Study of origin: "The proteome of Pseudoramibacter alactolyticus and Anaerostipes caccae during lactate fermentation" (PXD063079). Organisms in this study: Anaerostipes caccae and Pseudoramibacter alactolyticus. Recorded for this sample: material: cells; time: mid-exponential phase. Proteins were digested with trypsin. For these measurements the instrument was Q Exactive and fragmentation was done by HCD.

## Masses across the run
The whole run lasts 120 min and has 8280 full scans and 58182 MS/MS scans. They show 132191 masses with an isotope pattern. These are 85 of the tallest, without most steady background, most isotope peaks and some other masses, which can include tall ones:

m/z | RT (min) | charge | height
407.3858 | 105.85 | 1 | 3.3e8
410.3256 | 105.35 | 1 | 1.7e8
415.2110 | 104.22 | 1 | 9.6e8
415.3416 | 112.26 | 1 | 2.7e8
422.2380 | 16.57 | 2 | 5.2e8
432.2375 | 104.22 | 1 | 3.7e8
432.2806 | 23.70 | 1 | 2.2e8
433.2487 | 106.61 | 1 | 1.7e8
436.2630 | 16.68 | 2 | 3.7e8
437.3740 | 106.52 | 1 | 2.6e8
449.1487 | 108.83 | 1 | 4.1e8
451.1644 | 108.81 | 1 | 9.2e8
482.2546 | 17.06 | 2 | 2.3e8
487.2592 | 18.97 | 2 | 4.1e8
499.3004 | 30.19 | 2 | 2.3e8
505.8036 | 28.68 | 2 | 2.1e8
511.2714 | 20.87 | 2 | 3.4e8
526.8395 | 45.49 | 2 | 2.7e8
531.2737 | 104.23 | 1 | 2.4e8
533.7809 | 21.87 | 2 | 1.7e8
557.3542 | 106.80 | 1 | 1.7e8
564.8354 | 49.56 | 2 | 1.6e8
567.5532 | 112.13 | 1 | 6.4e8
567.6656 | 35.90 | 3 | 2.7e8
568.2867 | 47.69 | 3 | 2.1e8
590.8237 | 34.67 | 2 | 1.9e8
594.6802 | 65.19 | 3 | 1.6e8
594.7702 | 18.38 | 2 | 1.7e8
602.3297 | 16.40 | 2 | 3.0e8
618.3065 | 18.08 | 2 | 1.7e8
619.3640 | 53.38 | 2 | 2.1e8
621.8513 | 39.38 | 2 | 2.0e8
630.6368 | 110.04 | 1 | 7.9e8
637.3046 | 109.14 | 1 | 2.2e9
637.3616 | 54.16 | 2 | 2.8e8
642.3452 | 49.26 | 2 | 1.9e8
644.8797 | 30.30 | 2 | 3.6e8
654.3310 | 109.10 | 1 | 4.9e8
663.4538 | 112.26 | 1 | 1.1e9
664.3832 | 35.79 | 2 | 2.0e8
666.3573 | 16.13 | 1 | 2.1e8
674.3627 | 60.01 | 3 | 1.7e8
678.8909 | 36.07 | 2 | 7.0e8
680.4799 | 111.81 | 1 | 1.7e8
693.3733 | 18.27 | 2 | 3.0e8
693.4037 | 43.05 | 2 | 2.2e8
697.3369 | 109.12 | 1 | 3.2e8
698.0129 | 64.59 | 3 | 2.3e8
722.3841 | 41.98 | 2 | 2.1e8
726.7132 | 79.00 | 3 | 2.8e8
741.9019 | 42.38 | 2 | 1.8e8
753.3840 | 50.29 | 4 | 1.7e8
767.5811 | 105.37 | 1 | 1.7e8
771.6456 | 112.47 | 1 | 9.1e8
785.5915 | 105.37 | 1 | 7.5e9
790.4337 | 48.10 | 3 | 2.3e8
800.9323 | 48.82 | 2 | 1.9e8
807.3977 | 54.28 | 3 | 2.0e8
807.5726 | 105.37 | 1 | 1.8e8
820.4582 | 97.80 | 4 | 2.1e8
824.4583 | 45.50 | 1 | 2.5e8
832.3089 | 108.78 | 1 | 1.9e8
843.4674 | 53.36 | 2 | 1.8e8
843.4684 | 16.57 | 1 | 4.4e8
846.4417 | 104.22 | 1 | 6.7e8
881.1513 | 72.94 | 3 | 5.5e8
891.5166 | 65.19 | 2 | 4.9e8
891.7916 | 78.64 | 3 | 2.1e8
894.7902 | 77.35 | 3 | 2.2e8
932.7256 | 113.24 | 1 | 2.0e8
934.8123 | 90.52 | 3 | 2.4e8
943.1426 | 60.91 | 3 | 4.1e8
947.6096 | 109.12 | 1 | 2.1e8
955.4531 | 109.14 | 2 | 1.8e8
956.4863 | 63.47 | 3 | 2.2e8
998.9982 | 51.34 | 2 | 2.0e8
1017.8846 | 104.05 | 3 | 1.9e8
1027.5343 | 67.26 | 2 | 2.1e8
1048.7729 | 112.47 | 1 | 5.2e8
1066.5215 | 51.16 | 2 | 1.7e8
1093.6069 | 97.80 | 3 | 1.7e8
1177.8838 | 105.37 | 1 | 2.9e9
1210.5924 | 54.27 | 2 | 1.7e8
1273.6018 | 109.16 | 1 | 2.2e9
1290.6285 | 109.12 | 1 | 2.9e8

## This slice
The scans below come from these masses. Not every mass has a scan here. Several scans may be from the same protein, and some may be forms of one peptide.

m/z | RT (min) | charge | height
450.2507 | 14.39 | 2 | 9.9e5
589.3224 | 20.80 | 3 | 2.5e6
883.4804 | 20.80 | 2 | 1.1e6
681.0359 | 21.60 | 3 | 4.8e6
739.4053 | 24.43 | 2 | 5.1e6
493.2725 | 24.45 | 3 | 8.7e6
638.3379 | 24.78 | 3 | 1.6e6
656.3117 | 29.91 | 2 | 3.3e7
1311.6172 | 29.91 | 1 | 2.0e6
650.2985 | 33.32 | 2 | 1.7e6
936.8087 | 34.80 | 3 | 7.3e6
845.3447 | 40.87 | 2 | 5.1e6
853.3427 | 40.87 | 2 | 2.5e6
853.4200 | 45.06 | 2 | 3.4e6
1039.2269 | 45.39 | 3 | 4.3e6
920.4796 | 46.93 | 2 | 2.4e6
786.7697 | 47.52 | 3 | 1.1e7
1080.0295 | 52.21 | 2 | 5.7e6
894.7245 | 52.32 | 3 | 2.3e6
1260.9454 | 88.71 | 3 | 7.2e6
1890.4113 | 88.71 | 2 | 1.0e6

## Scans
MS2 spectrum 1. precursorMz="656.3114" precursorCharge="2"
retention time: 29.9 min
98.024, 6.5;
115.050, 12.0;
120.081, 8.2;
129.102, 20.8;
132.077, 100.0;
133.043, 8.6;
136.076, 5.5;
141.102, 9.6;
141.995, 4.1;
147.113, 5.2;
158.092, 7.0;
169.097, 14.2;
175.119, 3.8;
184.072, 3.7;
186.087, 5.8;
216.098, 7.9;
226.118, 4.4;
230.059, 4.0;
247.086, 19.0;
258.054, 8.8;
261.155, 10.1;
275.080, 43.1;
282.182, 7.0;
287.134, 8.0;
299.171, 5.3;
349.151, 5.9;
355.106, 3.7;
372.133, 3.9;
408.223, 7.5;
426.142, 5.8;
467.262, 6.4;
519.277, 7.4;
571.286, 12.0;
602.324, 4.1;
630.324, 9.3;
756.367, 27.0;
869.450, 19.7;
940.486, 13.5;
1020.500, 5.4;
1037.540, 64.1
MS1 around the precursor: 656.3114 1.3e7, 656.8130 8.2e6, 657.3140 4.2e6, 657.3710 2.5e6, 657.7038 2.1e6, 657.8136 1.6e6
Call: NC(cam)PALGQYFNK
P(correct): 0.99
Next best: none in contention
Source protein: FAD dependent oxidoreductase (HMP0721_2298, E6MJW3)
Peak identities: 120.081 is imm. F; 129.102 is y1-18; 133.043 is imm. C(cam); 136.076 is imm. Y; 141.102 is PA-28 internal; 147.113 is y1; 158.092 is GQ-28 internal; 169.097 is PA internal; 186.087 is GQ internal; 247.086 is a2; 258.054 is b2-17; 261.155 is y2; 275.080 is b2; 282.182 is PAL internal; 299.171 is LGQ internal; 349.151 is GQY internal; 355.106 is b3-17; 372.133 is b3; 408.223 is y3; 426.142 is b4-17; 467.262 is PALGQ internal; 519.277 is y9^2; 571.286 is y4; 630.324 is PALGQY internal; 756.367 is y6; 869.450 is y7; 940.486 is y8; 1037.540 is y9

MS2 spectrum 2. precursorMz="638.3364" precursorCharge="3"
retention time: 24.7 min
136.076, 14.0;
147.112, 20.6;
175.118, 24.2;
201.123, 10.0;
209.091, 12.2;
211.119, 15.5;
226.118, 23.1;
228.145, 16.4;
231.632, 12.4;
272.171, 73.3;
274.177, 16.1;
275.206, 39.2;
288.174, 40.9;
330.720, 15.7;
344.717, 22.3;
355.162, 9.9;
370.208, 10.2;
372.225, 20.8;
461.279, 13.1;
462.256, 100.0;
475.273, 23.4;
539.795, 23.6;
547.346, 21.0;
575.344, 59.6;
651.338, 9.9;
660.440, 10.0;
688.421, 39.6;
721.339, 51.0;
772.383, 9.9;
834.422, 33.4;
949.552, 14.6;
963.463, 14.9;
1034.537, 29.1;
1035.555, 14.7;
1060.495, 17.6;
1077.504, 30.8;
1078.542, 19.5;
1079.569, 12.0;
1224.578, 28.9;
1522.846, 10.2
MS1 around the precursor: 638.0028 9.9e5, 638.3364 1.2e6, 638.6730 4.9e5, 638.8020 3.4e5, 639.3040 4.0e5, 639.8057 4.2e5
Call: ARPHLIFNELSDEDKK via the M+1 peak
P(correct): 0.99
Next best: none in contention
Source protein: FAD dependent oxidoreductase (HMP0721_2298, E6MJW3)
Peak identities: 147.112 is y1; 201.123 is LS internal; 211.119 is b2-17; 228.145 is b2; 231.632 is b4^2; 275.206 is y2; 288.174 is b5^2; 344.717 is b6^2; 372.225 is y3-18; 462.256 is b4; 475.273 is b8^2; 539.795 is b9^2; 547.346 is a5; 575.344 is b5; 688.421 is b6; 721.339 is y6; 834.422 is y7; 949.552 is b8; 963.463 is y8; 1060.495 is y9-17; 1077.504 is y9; 1224.578 is y10

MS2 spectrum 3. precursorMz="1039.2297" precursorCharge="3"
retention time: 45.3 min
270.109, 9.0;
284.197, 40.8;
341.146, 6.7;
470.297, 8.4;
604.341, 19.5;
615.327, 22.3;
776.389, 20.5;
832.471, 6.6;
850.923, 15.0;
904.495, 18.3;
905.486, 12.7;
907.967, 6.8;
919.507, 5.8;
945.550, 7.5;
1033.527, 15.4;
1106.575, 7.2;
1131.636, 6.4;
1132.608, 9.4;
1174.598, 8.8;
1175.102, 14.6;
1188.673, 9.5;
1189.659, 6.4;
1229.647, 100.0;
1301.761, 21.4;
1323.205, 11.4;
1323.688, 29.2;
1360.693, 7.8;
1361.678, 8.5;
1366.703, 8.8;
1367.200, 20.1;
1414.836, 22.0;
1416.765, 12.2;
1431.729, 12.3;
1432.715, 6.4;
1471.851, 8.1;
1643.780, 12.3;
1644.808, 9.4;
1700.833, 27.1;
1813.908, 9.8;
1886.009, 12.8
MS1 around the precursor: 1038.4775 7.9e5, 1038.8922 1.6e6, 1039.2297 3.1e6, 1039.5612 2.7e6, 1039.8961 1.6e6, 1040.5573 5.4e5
Call: GILVSPTVHGNLLIGPDAMPVEKGDINTTR via the M+1 peak
P(correct): 0.99
Next best: none in contention
Source protein: FAD dependent oxidoreductase (HMP0721_2298, E6MJW3)
Peak identities: 270.109 is GPD internal; 284.197 is b3; 341.146 is GPDA internal; 470.297 is b5; 604.341 is y5; 615.327 is y11^2; 776.389 is y7; 850.923 is y16^2; 904.495 is y8; 1033.527 is y9; 1132.608 is y10; 1174.598 is y22^2; 1175.102 is y22^2 isotope; 1188.673 is b12; 1189.659 is b24-18^2; 1229.647 is y11; 1301.761 is b13; 1323.205 is y25^2; 1360.693 is y12; 1366.703 is y26^2; 1367.200 is y26^2 isotope; 1414.836 is b14; 1431.729 is y13; 1471.851 is b15; 1643.780 is y15; 1700.833 is y16; 1813.908 is y17; 1886.009 is b19

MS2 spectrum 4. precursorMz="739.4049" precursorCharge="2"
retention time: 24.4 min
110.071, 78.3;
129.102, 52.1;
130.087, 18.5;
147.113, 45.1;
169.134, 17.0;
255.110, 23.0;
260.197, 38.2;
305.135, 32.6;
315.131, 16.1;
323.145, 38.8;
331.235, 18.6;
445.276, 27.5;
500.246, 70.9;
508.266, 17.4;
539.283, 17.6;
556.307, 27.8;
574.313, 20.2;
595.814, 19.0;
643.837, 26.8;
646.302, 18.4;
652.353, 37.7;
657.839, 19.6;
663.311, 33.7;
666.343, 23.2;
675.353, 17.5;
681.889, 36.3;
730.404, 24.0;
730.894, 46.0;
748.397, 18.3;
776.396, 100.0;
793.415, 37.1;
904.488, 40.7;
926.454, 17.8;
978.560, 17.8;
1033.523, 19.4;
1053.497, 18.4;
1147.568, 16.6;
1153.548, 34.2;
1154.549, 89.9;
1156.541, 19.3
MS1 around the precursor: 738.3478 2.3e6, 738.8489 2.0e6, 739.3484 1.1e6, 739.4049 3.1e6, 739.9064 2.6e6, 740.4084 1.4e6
Call: DRLDYIKENALK
P(correct): 0.99
Next best: none in contention
Source protein: FAD dependent oxidoreductase (HMP0721_2298, E6MJW3)
Peak identities: 129.102 is y1-18; 130.087 is y1-17; 147.113 is y1; 255.110 is b2-17; 260.197 is y2; 315.131 is ENA internal; 331.235 is y3; 445.276 is y4; 500.246 is b4; 508.266 is b8-18^2; 556.307 is y5-18; 574.313 is y5; 657.839 is b11-17^2; 663.311 is b5; 666.343 is b11^2; 681.889 is y11^2; 730.404 is prec-18^2; 730.894 is prec-17^2; 748.397 is a6; 776.396 is b6; 904.488 is b7; 978.560 is y8; 1033.523 is b8; 1147.568 is b9

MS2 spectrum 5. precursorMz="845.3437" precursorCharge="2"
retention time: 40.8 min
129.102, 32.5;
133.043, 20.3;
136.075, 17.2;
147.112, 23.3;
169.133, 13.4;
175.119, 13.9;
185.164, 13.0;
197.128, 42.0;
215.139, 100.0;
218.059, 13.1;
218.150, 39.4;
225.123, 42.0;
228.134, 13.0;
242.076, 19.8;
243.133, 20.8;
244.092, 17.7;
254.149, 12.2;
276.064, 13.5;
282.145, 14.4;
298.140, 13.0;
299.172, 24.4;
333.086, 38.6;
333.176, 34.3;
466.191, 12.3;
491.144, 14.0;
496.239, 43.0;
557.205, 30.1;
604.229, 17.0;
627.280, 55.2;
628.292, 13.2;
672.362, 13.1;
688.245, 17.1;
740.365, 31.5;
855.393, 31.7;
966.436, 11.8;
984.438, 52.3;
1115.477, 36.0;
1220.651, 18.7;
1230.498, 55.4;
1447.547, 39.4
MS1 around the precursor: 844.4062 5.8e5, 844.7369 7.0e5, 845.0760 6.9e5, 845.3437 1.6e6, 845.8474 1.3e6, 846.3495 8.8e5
Call: ELGC(cam)DMEDIMYDAK
P(correct): 0.99
Next best: none in contention
Source protein: FAD dependent oxidoreductase (HMP0721_2298, E6MJW3)
Peak identities: 129.102 is y1-18; 133.043 is imm. C(cam); 136.075 is imm. Y; 147.112 is y1; 215.139 is a2; 218.059 is GC(cam) internal; 218.150 is y2; 225.123 is b2-18; 243.133 is b2; 276.064 is C(cam)D internal; 282.145 is b3-18; 333.086 is GC(cam)D internal; 333.176 is y3; 491.144 is DMED internal; 496.239 is y4; 557.205 is b5-18; 627.280 is y5; 688.245 is b6-18; 740.365 is y6; 855.393 is y7; 966.436 is y8-18; 984.438 is y8; 1115.477 is y9; 1230.498 is y10; 1447.547 is y12

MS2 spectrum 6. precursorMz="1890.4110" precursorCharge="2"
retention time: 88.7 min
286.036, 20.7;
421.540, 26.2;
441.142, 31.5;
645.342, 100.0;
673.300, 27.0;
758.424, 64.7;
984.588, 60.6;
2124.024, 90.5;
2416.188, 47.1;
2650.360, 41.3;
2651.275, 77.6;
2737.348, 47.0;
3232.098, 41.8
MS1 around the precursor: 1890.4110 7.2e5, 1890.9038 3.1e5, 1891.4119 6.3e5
Call: NFVNFAGYESPGLTSAPAAAYYC(cam)VEDIILPMLER via the M+1 peak
P(correct): 0.50
Next best: NFVN(deam)FAGYESPGLTSAPAAAYYC(cam)VEDIILPMLER, probability 0.10
Source protein: FAD dependent oxidoreductase (HMP0721_2298, E6MJW3), if the peptide is right
Peak identities (first sequence): 645.342 is y5; 758.424 is y6; 984.588 is y8; 2124.024 is y18; 2650.360 is y24; 2737.348 is y25

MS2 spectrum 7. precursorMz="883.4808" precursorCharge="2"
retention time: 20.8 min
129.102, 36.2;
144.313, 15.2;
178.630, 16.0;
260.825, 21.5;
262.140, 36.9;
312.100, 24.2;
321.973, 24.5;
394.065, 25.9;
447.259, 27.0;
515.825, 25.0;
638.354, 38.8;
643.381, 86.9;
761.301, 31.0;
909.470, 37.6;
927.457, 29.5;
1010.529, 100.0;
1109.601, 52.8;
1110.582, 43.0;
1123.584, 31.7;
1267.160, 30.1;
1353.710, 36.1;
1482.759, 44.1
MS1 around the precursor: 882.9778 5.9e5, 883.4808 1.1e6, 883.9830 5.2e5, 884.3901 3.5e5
Call: IGIEGSVVTHEPVGKDK via the M+1 peak
P(correct): 0.90
Next best: none in contention
Source protein: Acetate kinase (ackA, E6MEM9)
Peak identities: 129.102 is y1-18; 262.140 is y2; 447.259 is y4; 638.354 is b7-18; 643.381 is y6; 1010.529 is y9; 1109.601 is y10

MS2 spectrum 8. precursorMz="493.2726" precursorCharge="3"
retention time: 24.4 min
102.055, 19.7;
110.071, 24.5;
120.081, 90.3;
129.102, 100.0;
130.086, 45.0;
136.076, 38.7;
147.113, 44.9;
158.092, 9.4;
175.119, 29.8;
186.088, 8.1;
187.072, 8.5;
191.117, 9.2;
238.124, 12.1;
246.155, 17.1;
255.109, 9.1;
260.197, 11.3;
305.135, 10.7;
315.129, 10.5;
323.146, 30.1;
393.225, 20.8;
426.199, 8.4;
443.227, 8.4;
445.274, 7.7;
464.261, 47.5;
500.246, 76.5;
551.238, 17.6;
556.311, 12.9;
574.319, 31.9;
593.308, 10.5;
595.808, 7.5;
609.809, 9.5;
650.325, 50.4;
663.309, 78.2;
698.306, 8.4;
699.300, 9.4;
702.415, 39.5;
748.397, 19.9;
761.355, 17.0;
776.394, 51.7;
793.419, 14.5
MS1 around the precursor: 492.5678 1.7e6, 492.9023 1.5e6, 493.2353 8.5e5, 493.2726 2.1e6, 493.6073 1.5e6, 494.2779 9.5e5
Same neutral mass as scan 4, in a different charge state and at about the same time. Shared peaks include that scan's b4, b5, b6, y1, y2, y4 and y5.
Call: DRLDYIKENALK
P(correct): 0.99
Next best: none in contention
Source protein: FAD dependent oxidoreductase (HMP0721_2298, E6MJW3)
Peak identities: 102.055 is imm. E; 129.102 is y1-18; 130.086 is y1-17; 136.076 is imm. Y; 147.113 is y1; 158.092 is NA-28 internal; 186.088 is NA internal; 255.109 is b2-17; 260.197 is y2; 315.129 is ENA internal; 443.227 is KENA internal; 445.274 is y4; 500.246 is b4; 556.311 is y5-18; 574.319 is y5; 609.809 is b10^2; 663.309 is b5; 702.415 is y6; 748.397 is a6; 776.394 is b6

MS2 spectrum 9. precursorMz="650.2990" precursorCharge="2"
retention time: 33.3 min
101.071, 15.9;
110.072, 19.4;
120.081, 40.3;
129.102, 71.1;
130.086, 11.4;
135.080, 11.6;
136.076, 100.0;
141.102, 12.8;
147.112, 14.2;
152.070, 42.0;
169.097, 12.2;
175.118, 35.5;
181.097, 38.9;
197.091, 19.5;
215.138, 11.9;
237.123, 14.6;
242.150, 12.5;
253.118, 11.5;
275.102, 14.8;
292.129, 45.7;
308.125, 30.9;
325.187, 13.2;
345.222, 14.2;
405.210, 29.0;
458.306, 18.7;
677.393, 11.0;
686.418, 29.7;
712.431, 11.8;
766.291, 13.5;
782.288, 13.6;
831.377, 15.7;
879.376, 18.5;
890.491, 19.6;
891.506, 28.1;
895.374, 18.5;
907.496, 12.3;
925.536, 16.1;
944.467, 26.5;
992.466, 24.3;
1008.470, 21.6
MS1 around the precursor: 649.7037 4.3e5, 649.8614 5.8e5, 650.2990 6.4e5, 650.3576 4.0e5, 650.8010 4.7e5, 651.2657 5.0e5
Call: YQLLDM(ox)DTER
P(correct): 0.99
Next best: none in contention
Source protein: Acetate kinase (ackA, E6MEM9)
Peak identities: 101.071 is imm. Q; 136.076 is imm. Y; 175.118 is y1; 275.102 is b2-17; 292.129 is b2; 405.210 is b3; 782.288 is y6; 831.377 is y7-64; 895.374 is b7; 944.467 is y8-64; 1008.470 is y8

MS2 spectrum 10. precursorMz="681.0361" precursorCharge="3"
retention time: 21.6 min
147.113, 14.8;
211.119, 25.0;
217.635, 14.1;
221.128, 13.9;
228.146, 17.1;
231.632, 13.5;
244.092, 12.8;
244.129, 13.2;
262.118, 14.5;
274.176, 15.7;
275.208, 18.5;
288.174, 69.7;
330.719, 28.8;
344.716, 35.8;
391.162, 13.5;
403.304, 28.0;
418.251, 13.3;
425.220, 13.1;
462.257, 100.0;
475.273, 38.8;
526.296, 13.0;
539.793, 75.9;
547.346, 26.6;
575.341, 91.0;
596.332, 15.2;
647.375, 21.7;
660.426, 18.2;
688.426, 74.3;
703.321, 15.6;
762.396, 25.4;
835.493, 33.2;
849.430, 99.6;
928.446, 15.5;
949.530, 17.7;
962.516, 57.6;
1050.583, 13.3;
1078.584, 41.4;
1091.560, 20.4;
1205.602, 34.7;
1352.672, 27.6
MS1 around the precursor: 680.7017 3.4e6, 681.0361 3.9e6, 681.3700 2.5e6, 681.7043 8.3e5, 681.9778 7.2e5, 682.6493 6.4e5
Call: ARPHLIFNELSDEDKKK via the M+1 peak
P(correct): 0.99
Next best: none in contention
Source protein: FAD dependent oxidoreductase (HMP0721_2298, E6MJW3)
Peak identities: 147.113 is y1; 211.119 is b2-17; 228.146 is b2; 231.632 is b4^2; 244.092 is NE internal; 244.129 is DK internal; 262.118 is FN internal; 275.208 is y2; 288.174 is b5^2; 344.716 is b6^2; 391.162 is FNE internal; 403.304 is y3; 418.251 is b7^2; 425.220 is y7^2; 462.257 is b4; 475.273 is b8^2; 539.793 is b9^2; 547.346 is a5; 575.341 is b5; 596.332 is b10^2; 647.375 is y5; 660.426 is a6; 688.426 is b6; 762.396 is y6; 835.493 is b7; 849.430 is y7; 949.530 is b8; 962.516 is y8; 1050.583 is a9; 1078.584 is b9; 1091.560 is y9; 1205.602 is y10; 1352.672 is y11

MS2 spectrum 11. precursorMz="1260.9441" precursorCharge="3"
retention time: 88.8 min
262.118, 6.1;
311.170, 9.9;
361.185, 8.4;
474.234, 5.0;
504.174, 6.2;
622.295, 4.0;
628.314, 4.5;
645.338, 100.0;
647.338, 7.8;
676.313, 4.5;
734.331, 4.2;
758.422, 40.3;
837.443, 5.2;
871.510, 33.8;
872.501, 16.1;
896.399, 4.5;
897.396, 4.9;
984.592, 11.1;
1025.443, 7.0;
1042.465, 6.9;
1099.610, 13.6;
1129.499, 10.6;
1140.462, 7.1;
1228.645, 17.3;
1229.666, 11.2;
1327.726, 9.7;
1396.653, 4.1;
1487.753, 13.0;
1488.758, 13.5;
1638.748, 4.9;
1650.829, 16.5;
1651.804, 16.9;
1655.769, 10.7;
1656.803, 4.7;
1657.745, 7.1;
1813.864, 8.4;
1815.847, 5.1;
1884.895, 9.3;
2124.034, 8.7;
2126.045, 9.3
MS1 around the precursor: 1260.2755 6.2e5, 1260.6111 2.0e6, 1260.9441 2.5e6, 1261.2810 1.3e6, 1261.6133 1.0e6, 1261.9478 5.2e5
Call: NFVNFAGYESPGLTSAPAAAYYC(cam)VEDIILPMLER via the M+2 peak
P(correct): 0.99
Next best: none in contention
Source protein: FAD dependent oxidoreductase (HMP0721_2298, E6MJW3)
Peak identities: 262.118 is b2; 311.170 is APAA internal; 361.185 is b3; 474.234 is PAAAY internal; 504.174 is C(cam)VED internal; 622.295 is b5; 628.314 is y5-17; 645.338 is y5; 676.313 is b6-17; 758.422 is y6; 871.510 is y7; 896.399 is b8-17; 897.396 is b8-17 isotope; 984.592 is y8; 1025.443 is b9-17; 1042.465 is b9; 1099.610 is y9; 1129.499 is b10; 1228.645 is y10; 1327.726 is y11; 1396.653 is b13; 1487.753 is y12; 1488.758 is y12 isotope; 1638.748 is b16-17; 1650.829 is y13; 1655.769 is b16; 1813.864 is y14; 1884.895 is y15; 2124.034 is y18

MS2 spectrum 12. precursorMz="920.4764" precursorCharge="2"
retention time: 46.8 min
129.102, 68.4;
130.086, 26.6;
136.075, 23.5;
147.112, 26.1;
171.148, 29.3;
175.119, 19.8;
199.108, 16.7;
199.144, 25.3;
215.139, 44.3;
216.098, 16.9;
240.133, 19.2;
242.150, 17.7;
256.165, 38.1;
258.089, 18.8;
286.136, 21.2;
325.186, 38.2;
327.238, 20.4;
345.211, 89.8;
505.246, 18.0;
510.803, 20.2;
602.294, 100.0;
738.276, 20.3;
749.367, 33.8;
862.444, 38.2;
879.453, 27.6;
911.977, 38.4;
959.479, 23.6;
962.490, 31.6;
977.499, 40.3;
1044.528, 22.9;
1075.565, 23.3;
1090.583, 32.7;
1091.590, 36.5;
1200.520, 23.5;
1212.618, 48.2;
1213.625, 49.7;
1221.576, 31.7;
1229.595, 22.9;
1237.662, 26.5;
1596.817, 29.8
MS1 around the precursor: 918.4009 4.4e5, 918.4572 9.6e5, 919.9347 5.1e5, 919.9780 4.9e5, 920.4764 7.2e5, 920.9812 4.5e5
Call: EIGDLVHNVIFPC(cam)PTK via the M+1 peak
P(correct): 0.99
Next best: none in contention
Source protein: FAD dependent oxidoreductase (HMP0721_2298, E6MJW3)
Peak identities: 129.102 is y1-18; 130.086 is y1-17; 147.112 is y1; 199.108 is PT internal; 215.139 is a2; 258.089 is PC(cam) internal; 345.211 is y3; 505.246 is y4; 602.294 is y5; 749.367 is y6; 862.444 is y7; 959.479 is b9-18; 977.499 is b9; 1075.565 is y9; 1090.583 is b10; 1091.590 is b10 isotope; 1212.618 is y10; 1213.625 is y10 isotope; 1237.662 is b11; 1596.817 is y14

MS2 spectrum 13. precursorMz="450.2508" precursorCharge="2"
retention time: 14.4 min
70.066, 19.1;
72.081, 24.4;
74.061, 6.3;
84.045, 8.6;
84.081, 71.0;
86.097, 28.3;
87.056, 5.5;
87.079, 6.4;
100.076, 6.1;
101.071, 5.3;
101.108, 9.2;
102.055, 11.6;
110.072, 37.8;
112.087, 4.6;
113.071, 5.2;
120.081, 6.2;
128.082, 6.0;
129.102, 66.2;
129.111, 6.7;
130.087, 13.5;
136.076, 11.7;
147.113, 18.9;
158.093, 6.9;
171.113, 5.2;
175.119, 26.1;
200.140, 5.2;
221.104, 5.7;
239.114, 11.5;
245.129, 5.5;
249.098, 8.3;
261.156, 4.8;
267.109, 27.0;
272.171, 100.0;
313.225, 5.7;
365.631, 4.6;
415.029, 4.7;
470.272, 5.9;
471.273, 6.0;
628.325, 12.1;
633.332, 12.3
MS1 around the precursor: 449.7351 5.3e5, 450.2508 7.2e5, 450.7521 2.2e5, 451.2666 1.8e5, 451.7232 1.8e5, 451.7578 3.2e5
Call: KAIEADPR
P(correct): 0.45
Next best: none in contention
Source protein: FAD dependent oxidoreductase (HMP0721_2298, E6MJW3), if the peptide is right
Peak identities: 70.066 is imm. P; 84.045 is imm. E-18; 84.081 is imm. K-17; 86.097 is imm. L/I; 101.108 is a1; 102.055 is imm. E; 112.087 is imm. R-17; 158.093 is y1-17; 175.119 is y1; 200.140 is b2; 221.104 is y4-17^2; 272.171 is y2; 313.225 is b3; 628.325 is b6

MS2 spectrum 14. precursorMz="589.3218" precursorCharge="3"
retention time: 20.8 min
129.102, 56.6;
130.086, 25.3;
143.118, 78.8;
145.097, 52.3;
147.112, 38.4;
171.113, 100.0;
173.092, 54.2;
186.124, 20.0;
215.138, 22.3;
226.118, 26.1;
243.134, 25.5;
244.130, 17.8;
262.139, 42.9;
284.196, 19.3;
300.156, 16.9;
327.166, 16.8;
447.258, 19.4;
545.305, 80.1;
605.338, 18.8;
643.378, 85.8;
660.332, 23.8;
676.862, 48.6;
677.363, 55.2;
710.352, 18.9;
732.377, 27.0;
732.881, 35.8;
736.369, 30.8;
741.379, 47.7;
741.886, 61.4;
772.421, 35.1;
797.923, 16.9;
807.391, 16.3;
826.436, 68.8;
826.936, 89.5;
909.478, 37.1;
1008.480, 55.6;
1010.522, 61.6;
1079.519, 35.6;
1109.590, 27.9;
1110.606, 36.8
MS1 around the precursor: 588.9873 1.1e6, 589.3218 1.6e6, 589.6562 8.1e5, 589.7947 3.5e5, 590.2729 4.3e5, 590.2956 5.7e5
Call: IGIEGSVVTHEPVGKDK via the M+1 peak
P(correct): 0.99
Next best: none in contention
Source protein: Acetate kinase (ackA, E6MEM9)
Peak identities: 129.102 is y1-18; 130.086 is y1-17; 143.118 is a2; 147.112 is y1; 171.113 is b2; 186.124 is GK internal; 215.138 is IE-28 internal; 243.134 is IE internal; 244.130 is y2-18; 262.139 is y2; 284.196 is b3; 300.156 is GIE internal; 447.258 is y4; 643.378 is y6; 676.862 is y13^2; 677.363 is y13^2 isotope; 732.377 is y14-18^2; 732.881 is y14-17^2; 741.379 is y14^2; 741.886 is y14^2 isotope; 772.421 is y7; 797.923 is y15^2; 826.436 is y16^2; 826.936 is y16^2 isotope; 909.478 is y8; 1010.522 is y9; 1109.590 is y10

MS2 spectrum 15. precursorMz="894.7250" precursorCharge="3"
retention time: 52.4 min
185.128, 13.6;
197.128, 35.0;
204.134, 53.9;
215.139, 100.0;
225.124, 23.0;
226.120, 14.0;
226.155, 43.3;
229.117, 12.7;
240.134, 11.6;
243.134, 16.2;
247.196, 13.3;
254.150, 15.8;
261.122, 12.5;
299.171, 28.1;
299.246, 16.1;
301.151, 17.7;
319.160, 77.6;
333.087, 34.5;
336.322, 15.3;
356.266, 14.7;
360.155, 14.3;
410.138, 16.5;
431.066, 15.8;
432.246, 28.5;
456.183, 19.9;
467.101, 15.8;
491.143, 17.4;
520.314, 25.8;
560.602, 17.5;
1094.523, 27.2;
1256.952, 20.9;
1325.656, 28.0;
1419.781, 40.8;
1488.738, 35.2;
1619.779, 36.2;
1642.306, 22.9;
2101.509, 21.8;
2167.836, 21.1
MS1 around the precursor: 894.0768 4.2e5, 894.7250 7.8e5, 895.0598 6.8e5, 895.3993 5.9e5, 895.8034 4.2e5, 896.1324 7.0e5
Against scan 5, this peptide measures about 992.48 Da heavier. Recurring here: that scan's b2. Moved by the same mass: scan 5's y3 to 1325.656 (y12 here), y4 to 1488.738 (y13 here), y5 to 1619.779 (y14 here).
Call: ELGC(cam)DMEDIMYDAKDTSYILN(deam)GK
P(correct): 0.90
Next best: none in contention
Source protein: FAD dependent oxidoreductase (HMP0721_2298, E6MJW3)
Peak identities: 204.134 is y2; 215.139 is a2; 225.124 is b2-18; 229.117 is DI internal; 243.134 is b2; 301.151 is y3-18; 319.160 is y3; 333.087 is GC(cam)D internal; 410.138 is MYD internal; 432.246 is y4; 491.143 is DMED internal; 1325.656 is y12; 1488.738 is y13; 1619.779 is y14

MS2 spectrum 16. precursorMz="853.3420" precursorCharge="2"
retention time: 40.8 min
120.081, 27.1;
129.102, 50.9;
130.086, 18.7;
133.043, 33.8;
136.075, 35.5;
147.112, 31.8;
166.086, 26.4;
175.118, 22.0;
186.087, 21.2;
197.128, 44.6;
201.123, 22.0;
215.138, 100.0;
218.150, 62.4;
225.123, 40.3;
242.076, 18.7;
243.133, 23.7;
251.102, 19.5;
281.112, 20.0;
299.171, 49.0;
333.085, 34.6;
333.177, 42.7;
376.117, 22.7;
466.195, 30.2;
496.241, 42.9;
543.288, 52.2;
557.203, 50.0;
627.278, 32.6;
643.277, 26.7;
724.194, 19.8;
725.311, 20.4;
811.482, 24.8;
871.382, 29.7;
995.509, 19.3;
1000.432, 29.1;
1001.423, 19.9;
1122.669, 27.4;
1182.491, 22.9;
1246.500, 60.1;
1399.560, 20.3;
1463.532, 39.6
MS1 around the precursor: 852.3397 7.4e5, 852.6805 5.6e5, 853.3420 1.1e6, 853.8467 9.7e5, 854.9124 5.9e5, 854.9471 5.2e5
Against scan 5, this peptide measures about 16.00 Da heavier. The peaks in common include scan 5's b2, y1, y2, y3 and y4. Moved by the same mass: scan 5's y5 to 643.277, y7 to 871.382, y8 to 1000.432, y10 to 1246.500, y12 to 1463.532.
Call: ELGC(cam)DMEDIM(ox)YDAK
P(correct): 0.99
Next best: none in contention
Source protein: FAD dependent oxidoreductase (HMP0721_2298, E6MJW3)
Peak identities: 129.102 is y1-18; 130.086 is y1-17; 133.043 is imm. C(cam); 136.075 is imm. Y; 147.112 is y1; 201.123 is y2-17; 215.138 is a2; 218.150 is y2; 225.123 is b2-18; 243.133 is b2; 333.085 is GC(cam)D internal; 333.177 is y3; 376.117 is DME internal; 496.241 is y4; 557.203 is b5-18; 643.277 is y5; 871.382 is y7; 1000.432 is y8; 1182.491 is y10-64; 1246.500 is y10; 1463.532 is y12

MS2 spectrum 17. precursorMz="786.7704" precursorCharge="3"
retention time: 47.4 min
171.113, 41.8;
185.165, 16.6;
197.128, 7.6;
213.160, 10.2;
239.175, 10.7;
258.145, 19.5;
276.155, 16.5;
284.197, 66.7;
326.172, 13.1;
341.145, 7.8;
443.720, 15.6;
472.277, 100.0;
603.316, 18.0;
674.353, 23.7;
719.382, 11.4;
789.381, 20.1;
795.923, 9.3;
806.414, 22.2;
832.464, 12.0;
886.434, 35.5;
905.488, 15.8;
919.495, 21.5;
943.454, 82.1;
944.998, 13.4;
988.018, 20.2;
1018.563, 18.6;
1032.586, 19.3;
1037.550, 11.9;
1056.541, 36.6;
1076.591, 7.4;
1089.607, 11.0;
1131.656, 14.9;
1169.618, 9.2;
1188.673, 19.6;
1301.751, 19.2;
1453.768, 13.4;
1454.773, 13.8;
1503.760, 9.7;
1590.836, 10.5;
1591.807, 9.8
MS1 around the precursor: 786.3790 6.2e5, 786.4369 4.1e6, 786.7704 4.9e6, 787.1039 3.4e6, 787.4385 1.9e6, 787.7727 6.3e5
Call: GILVSPTVHGNLLIGPDAMPVEK via the M+1 peak
P(correct): 0.99
Next best: none in contention
Source protein: FAD dependent oxidoreductase (HMP0721_2298, E6MJW3)
Peak identities: 171.113 is b2; 185.165 is LV-28 internal; 197.128 is PV internal; 213.160 is LV internal; 258.145 is y2-18; 276.155 is y2; 284.197 is b3; 326.172 is PVE internal; 341.145 is GPDA internal; 443.720 is y8^2; 472.277 is y4; 603.316 is y5; 674.353 is y6; 789.381 is y7; 795.923 is y15^2; 886.434 is y8; 943.454 is y9; 988.018 is y19^2; 1037.550 is y20^2; 1056.541 is y10; 1169.618 is y11; 1188.673 is b12; 1301.751 is b13; 1453.768 is y14; 1454.773 is y14 isotope; 1590.836 is y15

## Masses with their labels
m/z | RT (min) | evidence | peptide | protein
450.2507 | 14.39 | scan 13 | KAIEADPR (only a guess) | FAD dependent oxidoreductase (E6MJW3), if the peptide is right
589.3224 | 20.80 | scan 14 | IGIEGSVVTHEPVGKDK via the M+1 peak | ackA
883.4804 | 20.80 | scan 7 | IGIEGSVVTHEPVGKDK via the M+1 peak | ackA
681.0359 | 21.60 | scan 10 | ARPHLIFNELSDEDKKK via the M+1 peak | FAD dependent oxidoreductase (E6MJW3)
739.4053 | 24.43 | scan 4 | DRLDYIKENALK | FAD dependent oxidoreductase (E6MJW3)
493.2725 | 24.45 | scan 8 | DRLDYIKENALK | FAD dependent oxidoreductase (E6MJW3)
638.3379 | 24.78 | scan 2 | ARPHLIFNELSDEDKK via the M+1 peak | FAD dependent oxidoreductase (E6MJW3)
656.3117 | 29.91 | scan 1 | NC(cam)PALGQYFNK | FAD dependent oxidoreductase (E6MJW3)
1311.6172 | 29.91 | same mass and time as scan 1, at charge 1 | NC(cam)PALGQYFNK | FAD dependent oxidoreductase (E6MJW3)
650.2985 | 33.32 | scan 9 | YQLLDM(ox)DTER | ackA
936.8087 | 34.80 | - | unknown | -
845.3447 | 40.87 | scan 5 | ELGC(cam)DMEDIMYDAK | FAD dependent oxidoreductase (E6MJW3)
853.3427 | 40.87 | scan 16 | ELGC(cam)DMEDIM(ox)YDAK | FAD dependent oxidoreductase (E6MJW3)
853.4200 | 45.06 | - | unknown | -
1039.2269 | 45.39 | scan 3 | GILVSPTVHGNLLIGPDAMPVEKGDINTTR via the M+1 peak | FAD dependent oxidoreductase (E6MJW3)
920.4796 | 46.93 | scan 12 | EIGDLVHNVIFPC(cam)PTK via the M+1 peak | FAD dependent oxidoreductase (E6MJW3)
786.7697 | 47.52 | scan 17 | GILVSPTVHGNLLIGPDAMPVEK via the M+1 peak | FAD dependent oxidoreductase (E6MJW3)
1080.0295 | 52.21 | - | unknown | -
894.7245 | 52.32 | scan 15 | ELGC(cam)DMEDIMYDAKDTSYILN(deam)GK | FAD dependent oxidoreductase (E6MJW3)
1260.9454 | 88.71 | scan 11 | NFVNFAGYESPGLTSAPAAAYYC(cam)VEDIILPMLER via the M+2 peak | FAD dependent oxidoreductase (E6MJW3)
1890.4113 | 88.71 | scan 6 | NFVNFAGYESPGLTSAPAAAYYC(cam)VEDIILPMLER via the M+1 peak (only a guess) | FAD dependent oxidoreductase (E6MJW3), if the peptide is right

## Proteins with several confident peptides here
- Scans 1, 2, 3, 4, 5, 8, 10, 11, 12, 15, 16 and 17: 10 peptides of FAD dependent oxidoreductase (HMP0721_2298, E6MJW3). These scans cover residues 253-268, 272-324, 357-390, 405-421 and 487-509 of its 514 residues. Scans 6 and 13 may belong here too.
- Scans 7, 9 and 14: 2 peptides of Acetate kinase (ackA, E6MEM9). These scans cover residues 15-24 and 34-50 of its 398 residues.